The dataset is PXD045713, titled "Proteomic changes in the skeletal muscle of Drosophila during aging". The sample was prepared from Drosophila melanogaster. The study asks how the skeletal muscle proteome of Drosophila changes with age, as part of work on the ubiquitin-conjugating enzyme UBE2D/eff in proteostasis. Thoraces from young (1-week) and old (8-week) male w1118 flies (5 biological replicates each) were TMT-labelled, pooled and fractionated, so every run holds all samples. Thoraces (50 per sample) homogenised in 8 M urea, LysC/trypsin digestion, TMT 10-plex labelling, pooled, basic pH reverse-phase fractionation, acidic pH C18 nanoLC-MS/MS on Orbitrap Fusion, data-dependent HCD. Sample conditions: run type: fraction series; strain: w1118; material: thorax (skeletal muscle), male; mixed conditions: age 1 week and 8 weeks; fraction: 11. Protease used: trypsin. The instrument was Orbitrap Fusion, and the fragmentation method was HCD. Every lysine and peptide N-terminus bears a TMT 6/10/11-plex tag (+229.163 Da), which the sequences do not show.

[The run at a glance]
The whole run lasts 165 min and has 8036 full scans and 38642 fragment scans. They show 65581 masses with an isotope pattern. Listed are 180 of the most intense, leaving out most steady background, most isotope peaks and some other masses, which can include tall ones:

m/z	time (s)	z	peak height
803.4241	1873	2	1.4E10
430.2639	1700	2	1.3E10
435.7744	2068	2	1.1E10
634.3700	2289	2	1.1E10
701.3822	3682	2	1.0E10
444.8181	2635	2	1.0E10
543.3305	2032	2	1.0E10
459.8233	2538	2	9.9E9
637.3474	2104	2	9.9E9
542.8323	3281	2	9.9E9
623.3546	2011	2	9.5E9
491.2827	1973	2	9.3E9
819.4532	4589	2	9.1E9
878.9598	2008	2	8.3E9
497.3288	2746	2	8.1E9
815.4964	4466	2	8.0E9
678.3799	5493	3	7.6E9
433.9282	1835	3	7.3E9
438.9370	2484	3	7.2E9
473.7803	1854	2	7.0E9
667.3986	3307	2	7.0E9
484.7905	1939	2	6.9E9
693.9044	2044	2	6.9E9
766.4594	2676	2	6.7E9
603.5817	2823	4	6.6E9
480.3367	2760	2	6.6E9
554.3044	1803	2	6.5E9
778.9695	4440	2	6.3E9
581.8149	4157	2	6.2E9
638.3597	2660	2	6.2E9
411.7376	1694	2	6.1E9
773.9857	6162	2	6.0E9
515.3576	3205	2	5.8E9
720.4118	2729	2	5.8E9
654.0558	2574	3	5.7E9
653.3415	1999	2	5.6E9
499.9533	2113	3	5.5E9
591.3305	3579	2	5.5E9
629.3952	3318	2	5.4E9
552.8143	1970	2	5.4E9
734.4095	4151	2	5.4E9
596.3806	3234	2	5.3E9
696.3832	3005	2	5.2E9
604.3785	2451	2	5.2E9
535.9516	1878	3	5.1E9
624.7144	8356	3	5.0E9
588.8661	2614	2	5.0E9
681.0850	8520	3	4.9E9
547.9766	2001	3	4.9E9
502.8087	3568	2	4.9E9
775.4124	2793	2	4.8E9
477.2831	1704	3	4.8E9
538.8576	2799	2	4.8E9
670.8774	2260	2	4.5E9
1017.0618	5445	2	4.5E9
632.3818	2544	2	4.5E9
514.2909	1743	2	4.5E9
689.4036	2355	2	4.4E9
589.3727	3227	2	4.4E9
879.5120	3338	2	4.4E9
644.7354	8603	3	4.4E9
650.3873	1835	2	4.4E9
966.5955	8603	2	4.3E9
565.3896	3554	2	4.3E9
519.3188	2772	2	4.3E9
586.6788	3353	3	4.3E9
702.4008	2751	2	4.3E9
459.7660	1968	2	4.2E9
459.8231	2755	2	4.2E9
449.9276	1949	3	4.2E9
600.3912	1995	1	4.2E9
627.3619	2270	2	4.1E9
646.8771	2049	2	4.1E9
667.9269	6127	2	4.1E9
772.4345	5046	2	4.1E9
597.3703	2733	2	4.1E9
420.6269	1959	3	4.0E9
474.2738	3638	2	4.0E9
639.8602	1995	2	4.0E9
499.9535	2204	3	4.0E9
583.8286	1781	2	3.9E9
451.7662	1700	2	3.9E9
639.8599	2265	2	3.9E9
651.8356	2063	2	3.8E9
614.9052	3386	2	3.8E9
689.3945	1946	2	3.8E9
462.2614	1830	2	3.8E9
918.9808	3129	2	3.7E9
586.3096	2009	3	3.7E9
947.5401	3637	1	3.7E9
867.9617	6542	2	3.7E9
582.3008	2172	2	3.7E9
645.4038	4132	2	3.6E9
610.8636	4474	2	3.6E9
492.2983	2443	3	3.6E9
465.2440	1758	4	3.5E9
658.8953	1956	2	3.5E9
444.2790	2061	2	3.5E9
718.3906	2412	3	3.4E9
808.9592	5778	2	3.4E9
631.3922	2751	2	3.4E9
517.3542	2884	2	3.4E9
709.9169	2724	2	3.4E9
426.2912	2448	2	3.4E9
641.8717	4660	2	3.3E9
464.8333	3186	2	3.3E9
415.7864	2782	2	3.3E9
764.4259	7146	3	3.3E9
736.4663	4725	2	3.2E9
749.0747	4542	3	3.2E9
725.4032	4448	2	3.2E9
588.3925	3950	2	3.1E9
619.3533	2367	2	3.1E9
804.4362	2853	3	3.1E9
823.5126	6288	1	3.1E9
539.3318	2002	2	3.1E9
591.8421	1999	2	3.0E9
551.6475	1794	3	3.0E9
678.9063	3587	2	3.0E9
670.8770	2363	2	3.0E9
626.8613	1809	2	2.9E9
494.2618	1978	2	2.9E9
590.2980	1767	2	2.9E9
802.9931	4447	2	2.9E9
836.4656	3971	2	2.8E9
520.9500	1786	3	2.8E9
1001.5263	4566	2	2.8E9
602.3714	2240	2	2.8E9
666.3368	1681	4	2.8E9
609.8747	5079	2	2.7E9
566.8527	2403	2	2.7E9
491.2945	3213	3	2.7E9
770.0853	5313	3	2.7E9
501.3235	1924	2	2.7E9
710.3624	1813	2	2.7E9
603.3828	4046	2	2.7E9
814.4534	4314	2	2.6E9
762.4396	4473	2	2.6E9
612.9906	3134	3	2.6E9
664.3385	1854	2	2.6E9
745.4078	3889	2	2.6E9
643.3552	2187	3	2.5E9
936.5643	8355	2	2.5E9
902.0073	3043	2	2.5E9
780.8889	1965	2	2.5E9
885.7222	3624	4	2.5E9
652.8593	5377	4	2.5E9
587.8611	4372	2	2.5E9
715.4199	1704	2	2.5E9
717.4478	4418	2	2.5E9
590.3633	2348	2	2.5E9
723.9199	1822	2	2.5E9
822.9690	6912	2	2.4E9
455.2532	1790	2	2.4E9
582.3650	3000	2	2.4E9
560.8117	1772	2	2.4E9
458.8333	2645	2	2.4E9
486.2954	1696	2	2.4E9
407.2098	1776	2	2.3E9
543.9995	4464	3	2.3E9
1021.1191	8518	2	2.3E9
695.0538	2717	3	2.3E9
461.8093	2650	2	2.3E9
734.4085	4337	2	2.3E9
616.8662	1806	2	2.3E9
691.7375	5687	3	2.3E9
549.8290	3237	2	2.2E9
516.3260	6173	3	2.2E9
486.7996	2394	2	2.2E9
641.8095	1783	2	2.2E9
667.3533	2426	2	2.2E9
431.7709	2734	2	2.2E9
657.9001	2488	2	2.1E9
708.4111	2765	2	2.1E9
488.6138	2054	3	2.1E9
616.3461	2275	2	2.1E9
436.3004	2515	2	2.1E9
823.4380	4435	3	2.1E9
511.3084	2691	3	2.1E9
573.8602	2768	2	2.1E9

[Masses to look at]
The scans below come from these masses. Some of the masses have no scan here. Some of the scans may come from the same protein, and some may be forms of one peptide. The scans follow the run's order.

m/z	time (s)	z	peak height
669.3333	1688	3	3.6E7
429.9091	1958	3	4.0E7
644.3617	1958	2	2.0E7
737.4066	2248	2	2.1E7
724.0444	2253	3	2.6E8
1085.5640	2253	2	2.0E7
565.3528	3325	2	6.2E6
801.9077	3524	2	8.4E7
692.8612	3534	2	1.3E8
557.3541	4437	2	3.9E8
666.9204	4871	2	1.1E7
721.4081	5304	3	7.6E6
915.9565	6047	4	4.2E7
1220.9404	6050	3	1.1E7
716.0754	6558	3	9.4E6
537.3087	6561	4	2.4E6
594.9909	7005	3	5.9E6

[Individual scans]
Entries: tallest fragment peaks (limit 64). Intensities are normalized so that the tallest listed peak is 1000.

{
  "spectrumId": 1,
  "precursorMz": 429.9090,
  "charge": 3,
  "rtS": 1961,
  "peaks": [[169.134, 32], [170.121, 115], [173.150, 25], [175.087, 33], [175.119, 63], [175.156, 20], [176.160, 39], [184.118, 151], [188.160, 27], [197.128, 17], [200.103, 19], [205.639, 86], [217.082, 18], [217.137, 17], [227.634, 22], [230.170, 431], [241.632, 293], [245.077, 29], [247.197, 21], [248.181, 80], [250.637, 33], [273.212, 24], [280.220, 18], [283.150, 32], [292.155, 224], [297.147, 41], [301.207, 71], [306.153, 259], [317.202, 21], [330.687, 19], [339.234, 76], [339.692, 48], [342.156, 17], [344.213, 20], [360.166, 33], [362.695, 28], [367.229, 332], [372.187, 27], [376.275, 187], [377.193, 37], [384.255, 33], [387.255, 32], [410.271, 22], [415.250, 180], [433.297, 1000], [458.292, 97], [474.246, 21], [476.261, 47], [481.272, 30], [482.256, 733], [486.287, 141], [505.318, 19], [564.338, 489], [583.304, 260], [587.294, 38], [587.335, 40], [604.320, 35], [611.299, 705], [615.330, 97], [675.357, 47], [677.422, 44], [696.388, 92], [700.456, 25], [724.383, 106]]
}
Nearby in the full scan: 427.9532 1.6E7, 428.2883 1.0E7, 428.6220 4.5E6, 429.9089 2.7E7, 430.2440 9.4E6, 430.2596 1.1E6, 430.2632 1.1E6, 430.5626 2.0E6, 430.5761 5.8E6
Interpretation: HDELMGK (0.99)
Identified fragments:
376.275	y1
433.297	y2
564.338	y3
677.422	y4
367.229	b1
184.118	b1^2
482.256	b2
241.632	b2^2
611.299	b3
306.153	b3^2
724.383	b4
362.695	b4^2
297.147	b3-18^2
339.234	a1
583.304	a3
696.388	a4
217.082	int. DE-28
245.077	int. DE
230.170	cleaved tag

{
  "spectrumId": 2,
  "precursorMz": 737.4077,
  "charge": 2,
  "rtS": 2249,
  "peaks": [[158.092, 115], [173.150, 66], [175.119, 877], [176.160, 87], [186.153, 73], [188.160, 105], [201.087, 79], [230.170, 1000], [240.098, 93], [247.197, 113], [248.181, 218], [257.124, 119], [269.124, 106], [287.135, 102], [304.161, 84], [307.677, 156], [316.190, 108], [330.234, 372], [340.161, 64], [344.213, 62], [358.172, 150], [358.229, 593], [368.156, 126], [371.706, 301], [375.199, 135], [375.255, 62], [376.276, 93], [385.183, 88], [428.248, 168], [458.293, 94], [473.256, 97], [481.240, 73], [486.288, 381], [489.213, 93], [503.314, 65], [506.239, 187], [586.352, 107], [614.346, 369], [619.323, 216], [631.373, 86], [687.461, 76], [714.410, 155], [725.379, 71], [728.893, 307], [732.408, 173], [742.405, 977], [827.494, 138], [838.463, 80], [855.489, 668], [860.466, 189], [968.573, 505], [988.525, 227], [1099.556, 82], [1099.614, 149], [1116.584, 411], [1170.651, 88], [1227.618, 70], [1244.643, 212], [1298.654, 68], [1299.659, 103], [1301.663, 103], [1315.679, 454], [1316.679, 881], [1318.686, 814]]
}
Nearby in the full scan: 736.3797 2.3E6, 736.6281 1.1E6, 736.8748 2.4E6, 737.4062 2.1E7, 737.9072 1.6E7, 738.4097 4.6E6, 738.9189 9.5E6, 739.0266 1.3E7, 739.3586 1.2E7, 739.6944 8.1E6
Interpretation: QQQQILMAER (0.99)
Identified fragments:
175.119	y1
304.161	y2
375.199	y3
506.239	y4
619.323	y5
732.408	y6
860.466	y7
988.525	y8
1116.584	y9
358.229	b1
486.288	b2
614.346	b3
742.405	b4
855.489	b5
968.573	b6
1099.614	b7
1170.651	b8
158.092	y1-17
287.135	y2-17
358.172	y3-17
489.213	y4-17
1099.556	y9-17
725.379	b4-17
838.463	b5-17
330.234	a1
458.293	a2
586.352	a3
714.410	a4
827.494	a5
728.893	parent-17^2
201.087	int. AE
257.124	int. QQ
385.183	int. QQQ
230.170	cleaved tag

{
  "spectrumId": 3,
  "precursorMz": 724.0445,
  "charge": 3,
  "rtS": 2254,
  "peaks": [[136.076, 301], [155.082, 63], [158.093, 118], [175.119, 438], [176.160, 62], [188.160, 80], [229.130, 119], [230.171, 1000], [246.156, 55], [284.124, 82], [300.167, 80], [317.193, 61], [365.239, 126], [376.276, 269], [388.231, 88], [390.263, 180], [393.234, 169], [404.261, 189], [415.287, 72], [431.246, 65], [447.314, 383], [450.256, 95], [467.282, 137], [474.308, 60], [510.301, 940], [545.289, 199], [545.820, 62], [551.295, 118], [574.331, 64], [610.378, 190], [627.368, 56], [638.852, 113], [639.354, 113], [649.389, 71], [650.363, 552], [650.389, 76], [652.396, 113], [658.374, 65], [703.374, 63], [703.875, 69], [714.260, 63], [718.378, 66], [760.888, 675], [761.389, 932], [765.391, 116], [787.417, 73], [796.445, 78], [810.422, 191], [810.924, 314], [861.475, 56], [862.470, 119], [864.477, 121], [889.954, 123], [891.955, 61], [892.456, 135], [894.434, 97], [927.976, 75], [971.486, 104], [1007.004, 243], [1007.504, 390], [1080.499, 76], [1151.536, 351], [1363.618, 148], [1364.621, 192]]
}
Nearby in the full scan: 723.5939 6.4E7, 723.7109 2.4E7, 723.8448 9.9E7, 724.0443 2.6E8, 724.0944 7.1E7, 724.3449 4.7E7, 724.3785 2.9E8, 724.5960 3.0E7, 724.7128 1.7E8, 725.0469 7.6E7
Interpretation: YGKPDAGEEDVYAAAR (0.99)
Identified fragments:
175.119	y1
246.156	y2
317.193	y3
388.231	y4
551.295	y5
650.363	y6
765.391	y7
894.434	y8
1080.499	y10
1151.536	y11
1363.618	y13
393.234	b1
450.256	b2
404.261	b3^2
510.301	b5^2
545.820	b6^2
574.331	b7^2
638.852	b8^2
703.374	b9^2
760.888	b10^2
810.422	b11^2
891.955	b12^2
158.093	y1-17
229.130	y2-17
300.167	y3-17
365.239	a1
284.124	int. PDA
415.287	int. GK
627.368	int. GKPD
136.076	imm. Y
230.171	cleaved tag
639.354	b8^2 iso1
703.875	b9^2 iso1
761.389	b10^2 iso1
810.924	b11^2 iso1
1364.621	y13 iso1

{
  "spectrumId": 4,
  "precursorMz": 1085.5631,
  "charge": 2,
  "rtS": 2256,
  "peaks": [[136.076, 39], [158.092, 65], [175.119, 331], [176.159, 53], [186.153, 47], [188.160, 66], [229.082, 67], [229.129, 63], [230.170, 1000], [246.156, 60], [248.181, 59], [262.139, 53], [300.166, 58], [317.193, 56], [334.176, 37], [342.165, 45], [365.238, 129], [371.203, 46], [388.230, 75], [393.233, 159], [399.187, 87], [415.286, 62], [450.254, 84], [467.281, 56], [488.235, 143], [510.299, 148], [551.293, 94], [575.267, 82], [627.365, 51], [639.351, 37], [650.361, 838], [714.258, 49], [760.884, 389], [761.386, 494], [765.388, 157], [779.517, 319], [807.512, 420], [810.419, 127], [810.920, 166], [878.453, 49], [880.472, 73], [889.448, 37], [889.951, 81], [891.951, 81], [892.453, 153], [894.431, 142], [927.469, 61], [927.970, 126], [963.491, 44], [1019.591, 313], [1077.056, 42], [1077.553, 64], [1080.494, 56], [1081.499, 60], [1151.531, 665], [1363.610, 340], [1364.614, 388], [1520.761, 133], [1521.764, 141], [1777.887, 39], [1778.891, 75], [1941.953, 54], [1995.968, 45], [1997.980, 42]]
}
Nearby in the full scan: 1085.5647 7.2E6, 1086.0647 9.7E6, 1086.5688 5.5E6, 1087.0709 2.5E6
The same neutral mass as scan 3, in a different charge state and at about the same time. Recurring here: that scan's y4, y5, y6, y7, y8, y10, y11 and y13.
Interpretation: YGKPDAGEEDVYAAAR (0.99)
Identified fragments:
175.119	y1
246.156	y2
317.193	y3
388.230	y4
551.293	y5
650.361	y6
765.388	y7
894.431	y8
1080.494	y10
1151.531	y11
1363.610	y13
1777.887	y15
889.448	y15^2
393.233	b1
450.254	b2
807.512	b3
1019.591	b5
1520.761	b10
760.884	b10^2
810.419	b11^2
891.951	b12^2
927.469	b13^2
158.092	y1-17
229.129	y2-17
300.166	y3-17
371.203	y4-17
365.238	a1
779.517	a3
1077.056	parent-17^2
334.176	int. VYA
415.286	int. GK
627.365	int. GKPD
136.076	imm. Y
230.170	cleaved tag
761.386	b10^2 iso1
810.920	b11^2 iso1
892.453	b12^2 iso1
927.970	b13^2 iso1
1077.553	parent-17^2 iso1
1081.499	y10 iso1
1364.614	y13 iso1
1521.764	b10 iso1
1778.891	y15 iso1

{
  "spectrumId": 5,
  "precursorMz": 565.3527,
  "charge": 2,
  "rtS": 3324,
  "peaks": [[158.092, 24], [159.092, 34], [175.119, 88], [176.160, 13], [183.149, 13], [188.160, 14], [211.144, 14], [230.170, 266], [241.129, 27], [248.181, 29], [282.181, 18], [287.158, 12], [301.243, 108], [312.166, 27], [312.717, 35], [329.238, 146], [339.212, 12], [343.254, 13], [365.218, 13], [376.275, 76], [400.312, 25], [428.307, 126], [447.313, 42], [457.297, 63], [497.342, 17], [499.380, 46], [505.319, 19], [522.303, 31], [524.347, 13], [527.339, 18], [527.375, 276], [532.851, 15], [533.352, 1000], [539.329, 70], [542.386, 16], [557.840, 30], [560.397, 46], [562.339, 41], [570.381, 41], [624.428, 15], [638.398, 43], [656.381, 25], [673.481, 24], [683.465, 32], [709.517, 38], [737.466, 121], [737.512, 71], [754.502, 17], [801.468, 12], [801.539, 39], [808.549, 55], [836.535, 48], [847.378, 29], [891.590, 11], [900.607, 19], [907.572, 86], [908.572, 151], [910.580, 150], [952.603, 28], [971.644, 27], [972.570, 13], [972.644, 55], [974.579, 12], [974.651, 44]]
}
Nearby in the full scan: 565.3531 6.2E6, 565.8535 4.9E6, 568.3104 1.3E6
Interpretation: VVVPIAM[+15.9949]R (0.99)
Identified fragments:
175.119	y1
801.468	y7
329.238	b1
428.307	b2
527.375	b3
624.428	b4
737.512	b5
808.549	b6
158.092	y1-17
539.329	y5-64
638.398	y6-64
737.466	y7-64
891.590	b7-64
301.243	a1
400.312	a2
499.380	a3
709.517	a5
533.352	parent-64^2
282.181	int. PIA
230.170	cleaved tag

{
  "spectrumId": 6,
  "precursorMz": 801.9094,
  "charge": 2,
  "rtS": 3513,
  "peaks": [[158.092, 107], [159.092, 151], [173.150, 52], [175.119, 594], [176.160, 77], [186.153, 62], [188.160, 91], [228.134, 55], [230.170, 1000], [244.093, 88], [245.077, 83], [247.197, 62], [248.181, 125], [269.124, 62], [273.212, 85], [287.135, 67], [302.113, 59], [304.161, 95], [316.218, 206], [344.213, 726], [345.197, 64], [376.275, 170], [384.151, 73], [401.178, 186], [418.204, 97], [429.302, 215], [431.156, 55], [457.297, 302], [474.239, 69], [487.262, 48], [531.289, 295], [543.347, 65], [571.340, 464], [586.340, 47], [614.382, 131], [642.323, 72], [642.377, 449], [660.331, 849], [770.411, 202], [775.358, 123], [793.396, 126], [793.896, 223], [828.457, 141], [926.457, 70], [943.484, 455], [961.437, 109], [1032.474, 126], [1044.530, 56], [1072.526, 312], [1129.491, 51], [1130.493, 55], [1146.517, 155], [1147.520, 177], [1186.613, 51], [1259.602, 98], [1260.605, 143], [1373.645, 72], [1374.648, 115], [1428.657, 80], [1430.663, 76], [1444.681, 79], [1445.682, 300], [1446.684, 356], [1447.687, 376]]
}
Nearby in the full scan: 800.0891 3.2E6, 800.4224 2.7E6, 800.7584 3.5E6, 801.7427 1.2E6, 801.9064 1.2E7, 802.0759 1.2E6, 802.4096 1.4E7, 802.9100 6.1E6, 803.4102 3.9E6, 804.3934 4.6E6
Interpretation: NLNAWDEINER (0.99)
Identified fragments:
175.119	y1
304.161	y2
418.204	y3
531.289	y4
660.331	y5
775.358	y6
961.437	y7
1032.474	y8
1146.517	y9
1259.602	y10
344.213	b1
457.297	b2
571.340	b3
642.377	b4
828.457	b5
943.484	b6
1072.526	b7
158.092	y1-17
287.135	y2-17
401.178	y3-17
642.323	y5-18
1129.491	y9-17
926.457	b6-17
316.218	a1
429.302	a2
543.347	a3
614.382	a4
1044.530	a7
793.396	parent-17^2
228.134	int. LN
244.093	int. NE
245.077	int. DE
302.113	int. WD
431.156	int. WDE
159.092	imm. W
230.170	cleaved tag
793.896	parent-17^2 iso1
1130.493	y9-17 iso1
1147.520	y9 iso1
1260.605	y10 iso1

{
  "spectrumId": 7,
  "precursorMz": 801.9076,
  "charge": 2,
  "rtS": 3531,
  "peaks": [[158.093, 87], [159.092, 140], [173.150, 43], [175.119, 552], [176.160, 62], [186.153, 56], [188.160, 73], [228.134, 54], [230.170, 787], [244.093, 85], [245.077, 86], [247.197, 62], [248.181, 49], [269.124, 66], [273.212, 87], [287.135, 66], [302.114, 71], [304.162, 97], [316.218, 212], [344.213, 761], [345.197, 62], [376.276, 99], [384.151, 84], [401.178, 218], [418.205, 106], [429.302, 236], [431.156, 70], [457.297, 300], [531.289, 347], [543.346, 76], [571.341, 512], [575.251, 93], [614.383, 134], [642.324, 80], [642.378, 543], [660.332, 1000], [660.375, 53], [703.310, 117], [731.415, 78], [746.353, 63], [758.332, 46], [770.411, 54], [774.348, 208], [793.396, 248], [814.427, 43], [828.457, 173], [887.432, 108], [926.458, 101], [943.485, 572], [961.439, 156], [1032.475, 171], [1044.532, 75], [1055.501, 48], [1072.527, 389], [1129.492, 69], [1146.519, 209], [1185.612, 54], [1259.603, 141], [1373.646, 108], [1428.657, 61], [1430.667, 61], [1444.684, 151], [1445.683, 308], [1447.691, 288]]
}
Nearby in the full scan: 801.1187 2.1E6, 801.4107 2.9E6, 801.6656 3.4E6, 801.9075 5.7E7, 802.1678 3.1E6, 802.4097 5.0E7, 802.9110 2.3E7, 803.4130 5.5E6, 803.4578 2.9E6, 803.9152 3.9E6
Same precursor as scan 6 and at about the same time. Shared peaks include that scan's y2, y3, y4, y5, y7, y8, y9 and y10.
Interpretation: NLNAWDEINER (0.99)
Identified fragments:
175.119	y1
304.162	y2
418.205	y3
531.289	y4
660.332	y5
961.439	y7
1032.475	y8
1146.519	y9
1259.603	y10
344.213	b1
457.297	b2
571.341	b3
642.378	b4
828.457	b5
943.485	b6
1072.527	b7
1185.612	b8
158.093	y1-17
287.135	y2-17
401.178	y3-17
642.324	y5-18
758.332	y6-17
1129.492	y9-17
926.458	b6-17
1055.501	b7-17
316.218	a1
429.302	a2
543.346	a3
614.383	a4
1044.532	a7
793.396	parent-17^2
228.134	int. LN
244.093	int. NE
245.077	int. DE
302.114	int. WD
431.156	int. WDE
159.092	imm. W
230.170	cleaved tag

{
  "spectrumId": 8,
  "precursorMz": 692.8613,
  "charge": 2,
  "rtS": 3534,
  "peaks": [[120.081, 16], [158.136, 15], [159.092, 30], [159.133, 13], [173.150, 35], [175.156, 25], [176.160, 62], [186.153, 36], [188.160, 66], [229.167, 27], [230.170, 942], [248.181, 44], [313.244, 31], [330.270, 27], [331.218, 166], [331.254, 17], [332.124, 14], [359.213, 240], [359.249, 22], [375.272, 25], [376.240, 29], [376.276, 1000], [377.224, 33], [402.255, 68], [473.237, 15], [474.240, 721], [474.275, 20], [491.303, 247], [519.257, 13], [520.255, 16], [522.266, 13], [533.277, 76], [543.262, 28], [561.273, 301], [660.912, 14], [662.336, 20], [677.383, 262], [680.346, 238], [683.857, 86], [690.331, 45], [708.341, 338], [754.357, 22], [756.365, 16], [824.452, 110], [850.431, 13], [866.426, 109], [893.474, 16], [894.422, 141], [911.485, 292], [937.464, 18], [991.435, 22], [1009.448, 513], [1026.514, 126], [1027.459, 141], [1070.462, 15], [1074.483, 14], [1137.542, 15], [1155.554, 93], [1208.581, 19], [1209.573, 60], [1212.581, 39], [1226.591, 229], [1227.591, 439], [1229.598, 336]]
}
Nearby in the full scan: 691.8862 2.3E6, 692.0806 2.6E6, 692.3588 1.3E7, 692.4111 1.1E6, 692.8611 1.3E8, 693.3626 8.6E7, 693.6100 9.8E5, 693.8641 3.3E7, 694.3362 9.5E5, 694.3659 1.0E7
Interpretation: EDSFWDK (0.99)
Identified fragments:
376.276	y1
491.303	y2
677.383	y3
824.452	y4
911.485	y5
1026.514	y6
359.213	b1
474.240	b2
561.273	b3
708.341	b4
894.422	b5
1009.448	b6
359.249	y1-17
474.275	y2-17
893.474	y5-18
543.262	b3-18
690.331	b4-18
991.435	b6-18
331.218	a1
533.277	a3
680.346	a4
866.426	a5
683.857	parent-18^2
120.081	imm. F
159.092	imm. W
230.170	cleaved tag

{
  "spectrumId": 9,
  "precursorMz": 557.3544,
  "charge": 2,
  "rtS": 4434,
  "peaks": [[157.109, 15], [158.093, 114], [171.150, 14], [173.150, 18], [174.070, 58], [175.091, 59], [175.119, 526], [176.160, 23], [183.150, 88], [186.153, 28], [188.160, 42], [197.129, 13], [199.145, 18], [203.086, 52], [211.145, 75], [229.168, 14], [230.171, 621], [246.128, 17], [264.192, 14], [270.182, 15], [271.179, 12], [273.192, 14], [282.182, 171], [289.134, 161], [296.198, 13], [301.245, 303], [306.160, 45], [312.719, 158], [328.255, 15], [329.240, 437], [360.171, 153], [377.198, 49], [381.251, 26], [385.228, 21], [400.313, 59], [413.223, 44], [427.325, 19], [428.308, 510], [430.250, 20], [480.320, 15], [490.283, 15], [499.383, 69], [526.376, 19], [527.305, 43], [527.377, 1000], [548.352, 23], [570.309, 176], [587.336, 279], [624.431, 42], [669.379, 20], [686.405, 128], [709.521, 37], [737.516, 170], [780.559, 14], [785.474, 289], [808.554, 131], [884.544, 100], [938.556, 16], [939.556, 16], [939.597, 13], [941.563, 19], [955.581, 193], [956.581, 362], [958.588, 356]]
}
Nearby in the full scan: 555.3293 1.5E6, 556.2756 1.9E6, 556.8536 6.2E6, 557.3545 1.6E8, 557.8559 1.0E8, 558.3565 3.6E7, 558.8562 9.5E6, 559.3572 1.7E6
Against scan 5, the neutral mass is about 16.00 Da lighter. The peaks in common include scan 5's b1, b2, b3, b4, b5, b6 and y1. Moved by the same mass: scan 5's y7 to 785.474.
Interpretation: VVVPIAMR (0.99)
Identified fragments:
175.119	y1
306.160	y2
377.198	y3
490.283	y4
587.336	y5
686.405	y6
785.474	y7
329.240	b1
428.308	b2
527.377	b3
624.431	b4
737.516	b5
808.554	b6
939.597	b7
157.109	y1-18
158.093	y1-17
289.134	y2-17
360.171	y3-17
570.309	y5-17
669.379	y6-17
301.245	a1
400.313	a2
499.383	a3
709.521	a5
780.559	a6
548.352	parent-18^2
171.150	int. VV-28
175.091	int. AM-28
183.150	int. PI-28
197.129	int. VP
199.145	int. VV
203.086	int. AM
211.145	int. PI
282.182	int. PIA
296.198	int. VVP
381.251	int. VPIA
413.223	int. PIAM
230.171	cleaved tag

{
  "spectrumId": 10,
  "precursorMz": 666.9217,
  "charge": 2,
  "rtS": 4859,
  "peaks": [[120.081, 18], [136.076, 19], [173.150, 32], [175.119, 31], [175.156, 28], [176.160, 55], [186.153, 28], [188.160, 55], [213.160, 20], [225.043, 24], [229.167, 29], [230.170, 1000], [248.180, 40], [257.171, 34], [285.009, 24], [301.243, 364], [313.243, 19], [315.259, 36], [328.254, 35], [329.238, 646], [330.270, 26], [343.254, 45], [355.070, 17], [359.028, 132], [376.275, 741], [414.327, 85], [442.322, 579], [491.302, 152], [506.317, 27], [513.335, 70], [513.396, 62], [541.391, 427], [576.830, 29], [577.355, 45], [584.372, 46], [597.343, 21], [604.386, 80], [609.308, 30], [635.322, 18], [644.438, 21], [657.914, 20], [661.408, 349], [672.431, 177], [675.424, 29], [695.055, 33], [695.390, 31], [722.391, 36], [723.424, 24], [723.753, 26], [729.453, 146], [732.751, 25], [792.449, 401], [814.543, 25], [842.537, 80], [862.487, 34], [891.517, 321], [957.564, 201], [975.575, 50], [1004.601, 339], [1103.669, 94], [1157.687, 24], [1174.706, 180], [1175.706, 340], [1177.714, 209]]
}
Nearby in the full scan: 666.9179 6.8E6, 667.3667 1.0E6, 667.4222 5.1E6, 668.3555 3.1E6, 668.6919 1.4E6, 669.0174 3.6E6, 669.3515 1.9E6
Interpretation: VIVMGLDK (0.99)
Identified fragments:
376.275	y1
491.302	y2
604.386	y3
661.408	y4
792.449	y5
891.517	y6
1004.601	y7
329.238	b1
442.322	b2
541.391	b3
672.431	b4
729.453	b5
842.537	b6
957.564	b7
301.243	a1
414.327	a2
513.396	a3
644.438	a4
814.543	a6
657.914	parent-18^2
213.160	int. IV
230.170	cleaved tag

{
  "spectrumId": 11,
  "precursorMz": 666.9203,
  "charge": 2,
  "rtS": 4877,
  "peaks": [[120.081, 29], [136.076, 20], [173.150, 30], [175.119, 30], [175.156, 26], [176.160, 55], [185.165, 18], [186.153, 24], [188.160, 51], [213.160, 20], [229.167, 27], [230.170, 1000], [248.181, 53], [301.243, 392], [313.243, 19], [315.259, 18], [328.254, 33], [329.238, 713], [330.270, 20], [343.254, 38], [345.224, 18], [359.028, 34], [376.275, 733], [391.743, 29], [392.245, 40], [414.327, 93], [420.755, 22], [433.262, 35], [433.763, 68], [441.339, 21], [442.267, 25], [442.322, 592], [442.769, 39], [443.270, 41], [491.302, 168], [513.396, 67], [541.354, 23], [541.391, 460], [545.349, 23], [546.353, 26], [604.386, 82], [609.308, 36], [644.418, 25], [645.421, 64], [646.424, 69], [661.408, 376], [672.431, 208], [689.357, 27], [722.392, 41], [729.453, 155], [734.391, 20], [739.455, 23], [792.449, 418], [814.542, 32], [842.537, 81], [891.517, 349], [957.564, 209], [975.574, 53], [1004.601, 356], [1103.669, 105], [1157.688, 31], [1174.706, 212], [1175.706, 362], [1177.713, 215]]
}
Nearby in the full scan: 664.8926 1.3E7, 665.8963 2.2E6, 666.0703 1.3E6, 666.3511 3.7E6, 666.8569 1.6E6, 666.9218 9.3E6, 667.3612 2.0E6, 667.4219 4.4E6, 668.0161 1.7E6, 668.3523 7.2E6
The same precursor as scan 10 and at about the same time. The peaks in common include scan 10's b7, y1, y2, y3, y4, y5, y6 and y7.
Interpretation: VIVMGLDK (0.99)
Identified fragments:
376.275	y1
491.302	y2
604.386	y3
661.408	y4
792.449	y5
891.517	y6
1004.601	y7
329.238	b1
442.322	b2
541.391	b3
672.431	b4
729.453	b5
842.537	b6
957.564	b7
301.243	a1
414.327	a2
513.396	a3
814.542	a6
185.165	int. IV-28
213.160	int. IV
230.170	cleaved tag

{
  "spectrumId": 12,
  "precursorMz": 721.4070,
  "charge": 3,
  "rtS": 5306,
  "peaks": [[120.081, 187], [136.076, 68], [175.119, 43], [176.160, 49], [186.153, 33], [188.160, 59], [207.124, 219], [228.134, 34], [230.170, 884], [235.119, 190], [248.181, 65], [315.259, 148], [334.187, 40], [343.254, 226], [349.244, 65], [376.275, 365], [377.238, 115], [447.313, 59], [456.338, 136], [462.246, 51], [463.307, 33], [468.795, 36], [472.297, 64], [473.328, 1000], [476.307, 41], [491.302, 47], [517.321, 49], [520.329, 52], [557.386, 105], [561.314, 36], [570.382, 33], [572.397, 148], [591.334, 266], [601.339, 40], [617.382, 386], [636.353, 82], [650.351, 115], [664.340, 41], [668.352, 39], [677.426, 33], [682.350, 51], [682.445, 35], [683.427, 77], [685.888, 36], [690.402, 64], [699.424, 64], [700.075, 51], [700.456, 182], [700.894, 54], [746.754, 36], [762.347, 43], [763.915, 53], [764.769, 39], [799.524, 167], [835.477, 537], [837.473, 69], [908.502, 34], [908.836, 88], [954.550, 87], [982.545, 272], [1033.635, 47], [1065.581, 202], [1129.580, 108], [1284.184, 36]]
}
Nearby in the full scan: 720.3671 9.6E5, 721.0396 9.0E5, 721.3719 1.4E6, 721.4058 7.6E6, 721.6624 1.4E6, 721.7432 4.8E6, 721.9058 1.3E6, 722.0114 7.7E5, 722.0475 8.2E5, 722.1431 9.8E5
Interpretation: IITYDFM[+15.9949]PHVQVPK (0.99)
Identified fragments:
376.275	y1
473.328	y2
572.397	y3
700.456	y4
799.524	y5
468.795	y6^2
1033.635	y7
517.321	y7^2
343.254	b1
456.338	b2
557.386	b3
835.477	b5
982.545	b6
1129.580	b7
682.350	b9^2
682.445	y4-18
683.427	y4-17
1065.581	b7-64
315.259	a1
954.550	a6
700.075	parent-64^3
207.124	int. PH-28
228.134	int. VQ
235.119	int. PH
334.187	int. PHV
462.246	int. PHVQ
561.314	int. PHVQV
120.081	imm. F
136.076	imm. Y
230.170	cleaved tag

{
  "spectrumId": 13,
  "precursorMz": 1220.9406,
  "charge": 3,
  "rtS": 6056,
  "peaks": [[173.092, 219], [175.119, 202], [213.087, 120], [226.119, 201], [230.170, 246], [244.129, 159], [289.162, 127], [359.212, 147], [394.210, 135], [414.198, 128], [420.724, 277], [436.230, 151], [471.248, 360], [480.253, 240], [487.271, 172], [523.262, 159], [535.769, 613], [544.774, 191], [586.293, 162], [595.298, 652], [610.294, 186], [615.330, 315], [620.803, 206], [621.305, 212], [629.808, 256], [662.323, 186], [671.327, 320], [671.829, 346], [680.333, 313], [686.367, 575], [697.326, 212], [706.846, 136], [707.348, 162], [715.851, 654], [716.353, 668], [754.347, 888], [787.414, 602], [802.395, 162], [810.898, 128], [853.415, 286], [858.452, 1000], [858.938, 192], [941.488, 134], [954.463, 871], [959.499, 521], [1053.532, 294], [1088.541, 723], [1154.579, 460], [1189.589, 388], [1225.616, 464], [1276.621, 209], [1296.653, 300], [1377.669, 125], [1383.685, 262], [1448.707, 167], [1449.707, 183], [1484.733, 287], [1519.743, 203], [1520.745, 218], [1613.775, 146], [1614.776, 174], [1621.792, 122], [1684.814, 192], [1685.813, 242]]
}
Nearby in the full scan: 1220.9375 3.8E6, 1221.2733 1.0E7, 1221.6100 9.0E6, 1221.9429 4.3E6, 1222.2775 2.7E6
Interpretation: EQQATATETSTAATIATAAETSAATVTVGSSSFGGR (0.99)
Identified fragments:
175.119	y1
289.162	y3
436.230	y4
523.262	y5
610.294	y6
697.326	y7
754.347	y8
853.415	y9
954.463	y10
1053.532	y11
1154.579	y12
1225.616	y13
1296.653	y14
1383.685	y15
1484.733	y16
1613.775	y17
1684.814	y18
359.212	b1
487.271	b2
615.330	b3
686.367	b4
787.414	b5
858.452	b6
959.499	b7
1088.541	b8
1189.589	b9
1276.621	b10
1377.669	b11
1448.707	b12
1519.743	b13
941.488	b7-18
173.092	int. AT
226.119	int. ATA-18
244.129	int. ATA
230.170	cleaved tag
1449.707	b12 iso1
1520.745	b13 iso1
1614.776	y17 iso1
1685.813	y18 iso1

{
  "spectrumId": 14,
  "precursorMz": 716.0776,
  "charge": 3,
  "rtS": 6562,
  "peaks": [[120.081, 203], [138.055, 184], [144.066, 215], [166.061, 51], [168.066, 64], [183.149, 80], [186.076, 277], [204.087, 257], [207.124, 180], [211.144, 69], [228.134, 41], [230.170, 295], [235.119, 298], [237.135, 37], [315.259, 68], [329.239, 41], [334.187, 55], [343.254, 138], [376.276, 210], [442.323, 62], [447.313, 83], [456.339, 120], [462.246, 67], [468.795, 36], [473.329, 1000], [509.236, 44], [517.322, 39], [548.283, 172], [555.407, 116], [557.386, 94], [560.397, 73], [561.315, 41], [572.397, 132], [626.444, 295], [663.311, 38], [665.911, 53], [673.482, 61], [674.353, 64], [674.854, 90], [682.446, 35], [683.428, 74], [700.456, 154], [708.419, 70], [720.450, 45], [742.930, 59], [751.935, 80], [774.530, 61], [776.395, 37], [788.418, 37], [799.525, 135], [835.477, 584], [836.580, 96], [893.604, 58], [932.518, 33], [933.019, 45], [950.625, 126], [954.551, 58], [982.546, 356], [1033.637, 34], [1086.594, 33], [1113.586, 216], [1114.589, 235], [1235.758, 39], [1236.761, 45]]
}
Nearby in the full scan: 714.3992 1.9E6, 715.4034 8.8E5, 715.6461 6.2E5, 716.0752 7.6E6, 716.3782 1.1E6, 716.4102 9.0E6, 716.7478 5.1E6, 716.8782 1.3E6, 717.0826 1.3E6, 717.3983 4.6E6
Against scan 12, the neutral mass is about 15.99 Da lighter. Shared peaks include that scan's y1, y2, y3, y4, y5, y6^2, y7 and y7^2. Moved by the same mass, divided by the ion's charge: scan 12's b7 to 1113.586, b9^2 to 674.353.
Interpretation: IITYDFMPHVQVPK (0.99)
Identified fragments:
376.276	y1
473.329	y2
572.397	y3
700.456	y4
799.525	y5
468.795	y6^2
1033.637	y7
517.322	y7^2
343.254	b1
456.339	b2
557.386	b3
720.450	b4
835.477	b5
982.546	b6
1113.586	b7
674.353	b9^2
682.446	y4-18
683.428	y4-17
315.259	a1
954.551	a6
207.124	int. PH-28
228.134	int. VQ
235.119	int. PH
237.135	int. HV
334.187	int. PHV
462.246	int. PHVQ
561.315	int. PHVQV
120.081	imm. F
230.170	cleaved tag
674.854	b9^2 iso1
1114.589	b7 iso1

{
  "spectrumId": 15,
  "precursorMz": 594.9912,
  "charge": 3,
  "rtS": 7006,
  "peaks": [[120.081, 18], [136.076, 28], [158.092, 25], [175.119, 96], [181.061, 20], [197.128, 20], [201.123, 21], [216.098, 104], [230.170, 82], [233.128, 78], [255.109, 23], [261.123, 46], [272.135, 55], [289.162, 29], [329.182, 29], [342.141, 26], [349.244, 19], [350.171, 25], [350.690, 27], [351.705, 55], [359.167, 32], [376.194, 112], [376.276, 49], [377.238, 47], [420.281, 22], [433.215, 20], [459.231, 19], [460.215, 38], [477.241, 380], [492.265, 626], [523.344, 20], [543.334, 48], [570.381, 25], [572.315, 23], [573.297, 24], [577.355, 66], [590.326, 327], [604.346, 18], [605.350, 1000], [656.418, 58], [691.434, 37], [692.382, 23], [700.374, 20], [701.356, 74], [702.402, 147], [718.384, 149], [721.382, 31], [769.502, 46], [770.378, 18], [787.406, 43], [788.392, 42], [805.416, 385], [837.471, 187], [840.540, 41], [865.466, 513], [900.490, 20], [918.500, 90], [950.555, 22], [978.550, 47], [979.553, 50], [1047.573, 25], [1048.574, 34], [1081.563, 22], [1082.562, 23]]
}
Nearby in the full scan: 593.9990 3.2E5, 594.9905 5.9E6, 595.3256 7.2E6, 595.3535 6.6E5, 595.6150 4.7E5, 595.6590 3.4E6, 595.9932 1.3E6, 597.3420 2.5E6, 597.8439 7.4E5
Interpretation: FDLPYLSQLTSNR (0.99)
Identified fragments:
175.119	y1
289.162	y2
376.194	y3
477.241	y4
590.326	y5
718.384	y6
805.416	y7
918.500	y8
1081.563	y9
377.238	b1
492.265	b2
605.350	b3
702.402	b4
865.466	b5
978.550	b6
158.092	y1-17
272.135	y2-17
359.167	y3-17
459.231	y4-18
460.215	y4-17
572.315	y5-18
573.297	y5-17
700.374	y6-18
701.356	y6-17
350.690	y6-18^2
787.406	y7-18
788.392	y7-17
900.490	y8-18
1047.573	b7-18
349.244	a1
577.355	a3
837.471	a5
950.555	a6
201.123	int. LS
216.098	int. SQ
233.128	int. PY-28
261.123	int. PY
329.182	int. LSQ
120.081	imm. F
136.076	imm. Y
230.170	cleaved tag
979.553	b6 iso1
1082.562	y9 iso1

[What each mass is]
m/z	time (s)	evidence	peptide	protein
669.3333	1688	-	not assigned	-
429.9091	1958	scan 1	HDELMGK	Mitochondrial potassium channel ATP-binding subunit (Q9VYL5)
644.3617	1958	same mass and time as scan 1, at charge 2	HDELMGK	Mitochondrial potassium channel ATP-binding subunit (Q9VYL5)
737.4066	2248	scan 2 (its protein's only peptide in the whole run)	QQQQILMAER	yki (rests on one peptide)
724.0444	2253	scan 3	YGKPDAGEEDVYAAAR	Mitochondrial potassium channel ATP-binding subunit (Q9VYL5)
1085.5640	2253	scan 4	YGKPDAGEEDVYAAAR	Mitochondrial potassium channel ATP-binding subunit (Q9VYL5)
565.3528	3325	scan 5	VVVPIAM[+15.9949]R	RpL13A
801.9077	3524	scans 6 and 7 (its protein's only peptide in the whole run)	NLNAWDEINER	Hexo2 (rests on one peptide)
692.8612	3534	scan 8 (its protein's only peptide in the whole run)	EDSFWDK	parvin (rests on one peptide)
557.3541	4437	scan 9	VVVPIAMR	RpL13A
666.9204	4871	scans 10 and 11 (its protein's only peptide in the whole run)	VIVMGLDK	Cbp20 (rests on one peptide)
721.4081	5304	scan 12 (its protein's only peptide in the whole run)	IITYDFM[+15.9949]PHVQVPK	orion (rests on one peptide)
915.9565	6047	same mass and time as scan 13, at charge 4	EQQATATETSTAATIATAAETSAATVTVGSSSFGGR	Mitochondrial potassium channel ATP-binding subunit (Q9VYL5)
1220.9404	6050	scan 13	EQQATATETSTAATIATAAETSAATVTVGSSSFGGR	Mitochondrial potassium channel ATP-binding subunit (Q9VYL5)
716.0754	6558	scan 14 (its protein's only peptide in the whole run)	IITYDFMPHVQVPK	orion (rests on one peptide)
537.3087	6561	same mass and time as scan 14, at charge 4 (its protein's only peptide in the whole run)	IITYDFMPHVQVPK	orion (rests on one peptide)
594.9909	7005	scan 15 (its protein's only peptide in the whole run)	FDLPYLSQLTSNR	Mucin-5AC (A1ZBD8) (rests on one peptide)

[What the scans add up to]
- Scans 1, 3, 4 and 13: 3 peptides of Mitochondrial potassium channel ATP-binding subunit (Dmel\CG1824, Q9VYL5). These scans cover residues 561-576, 683-689 and 720-755 of its 761 residues.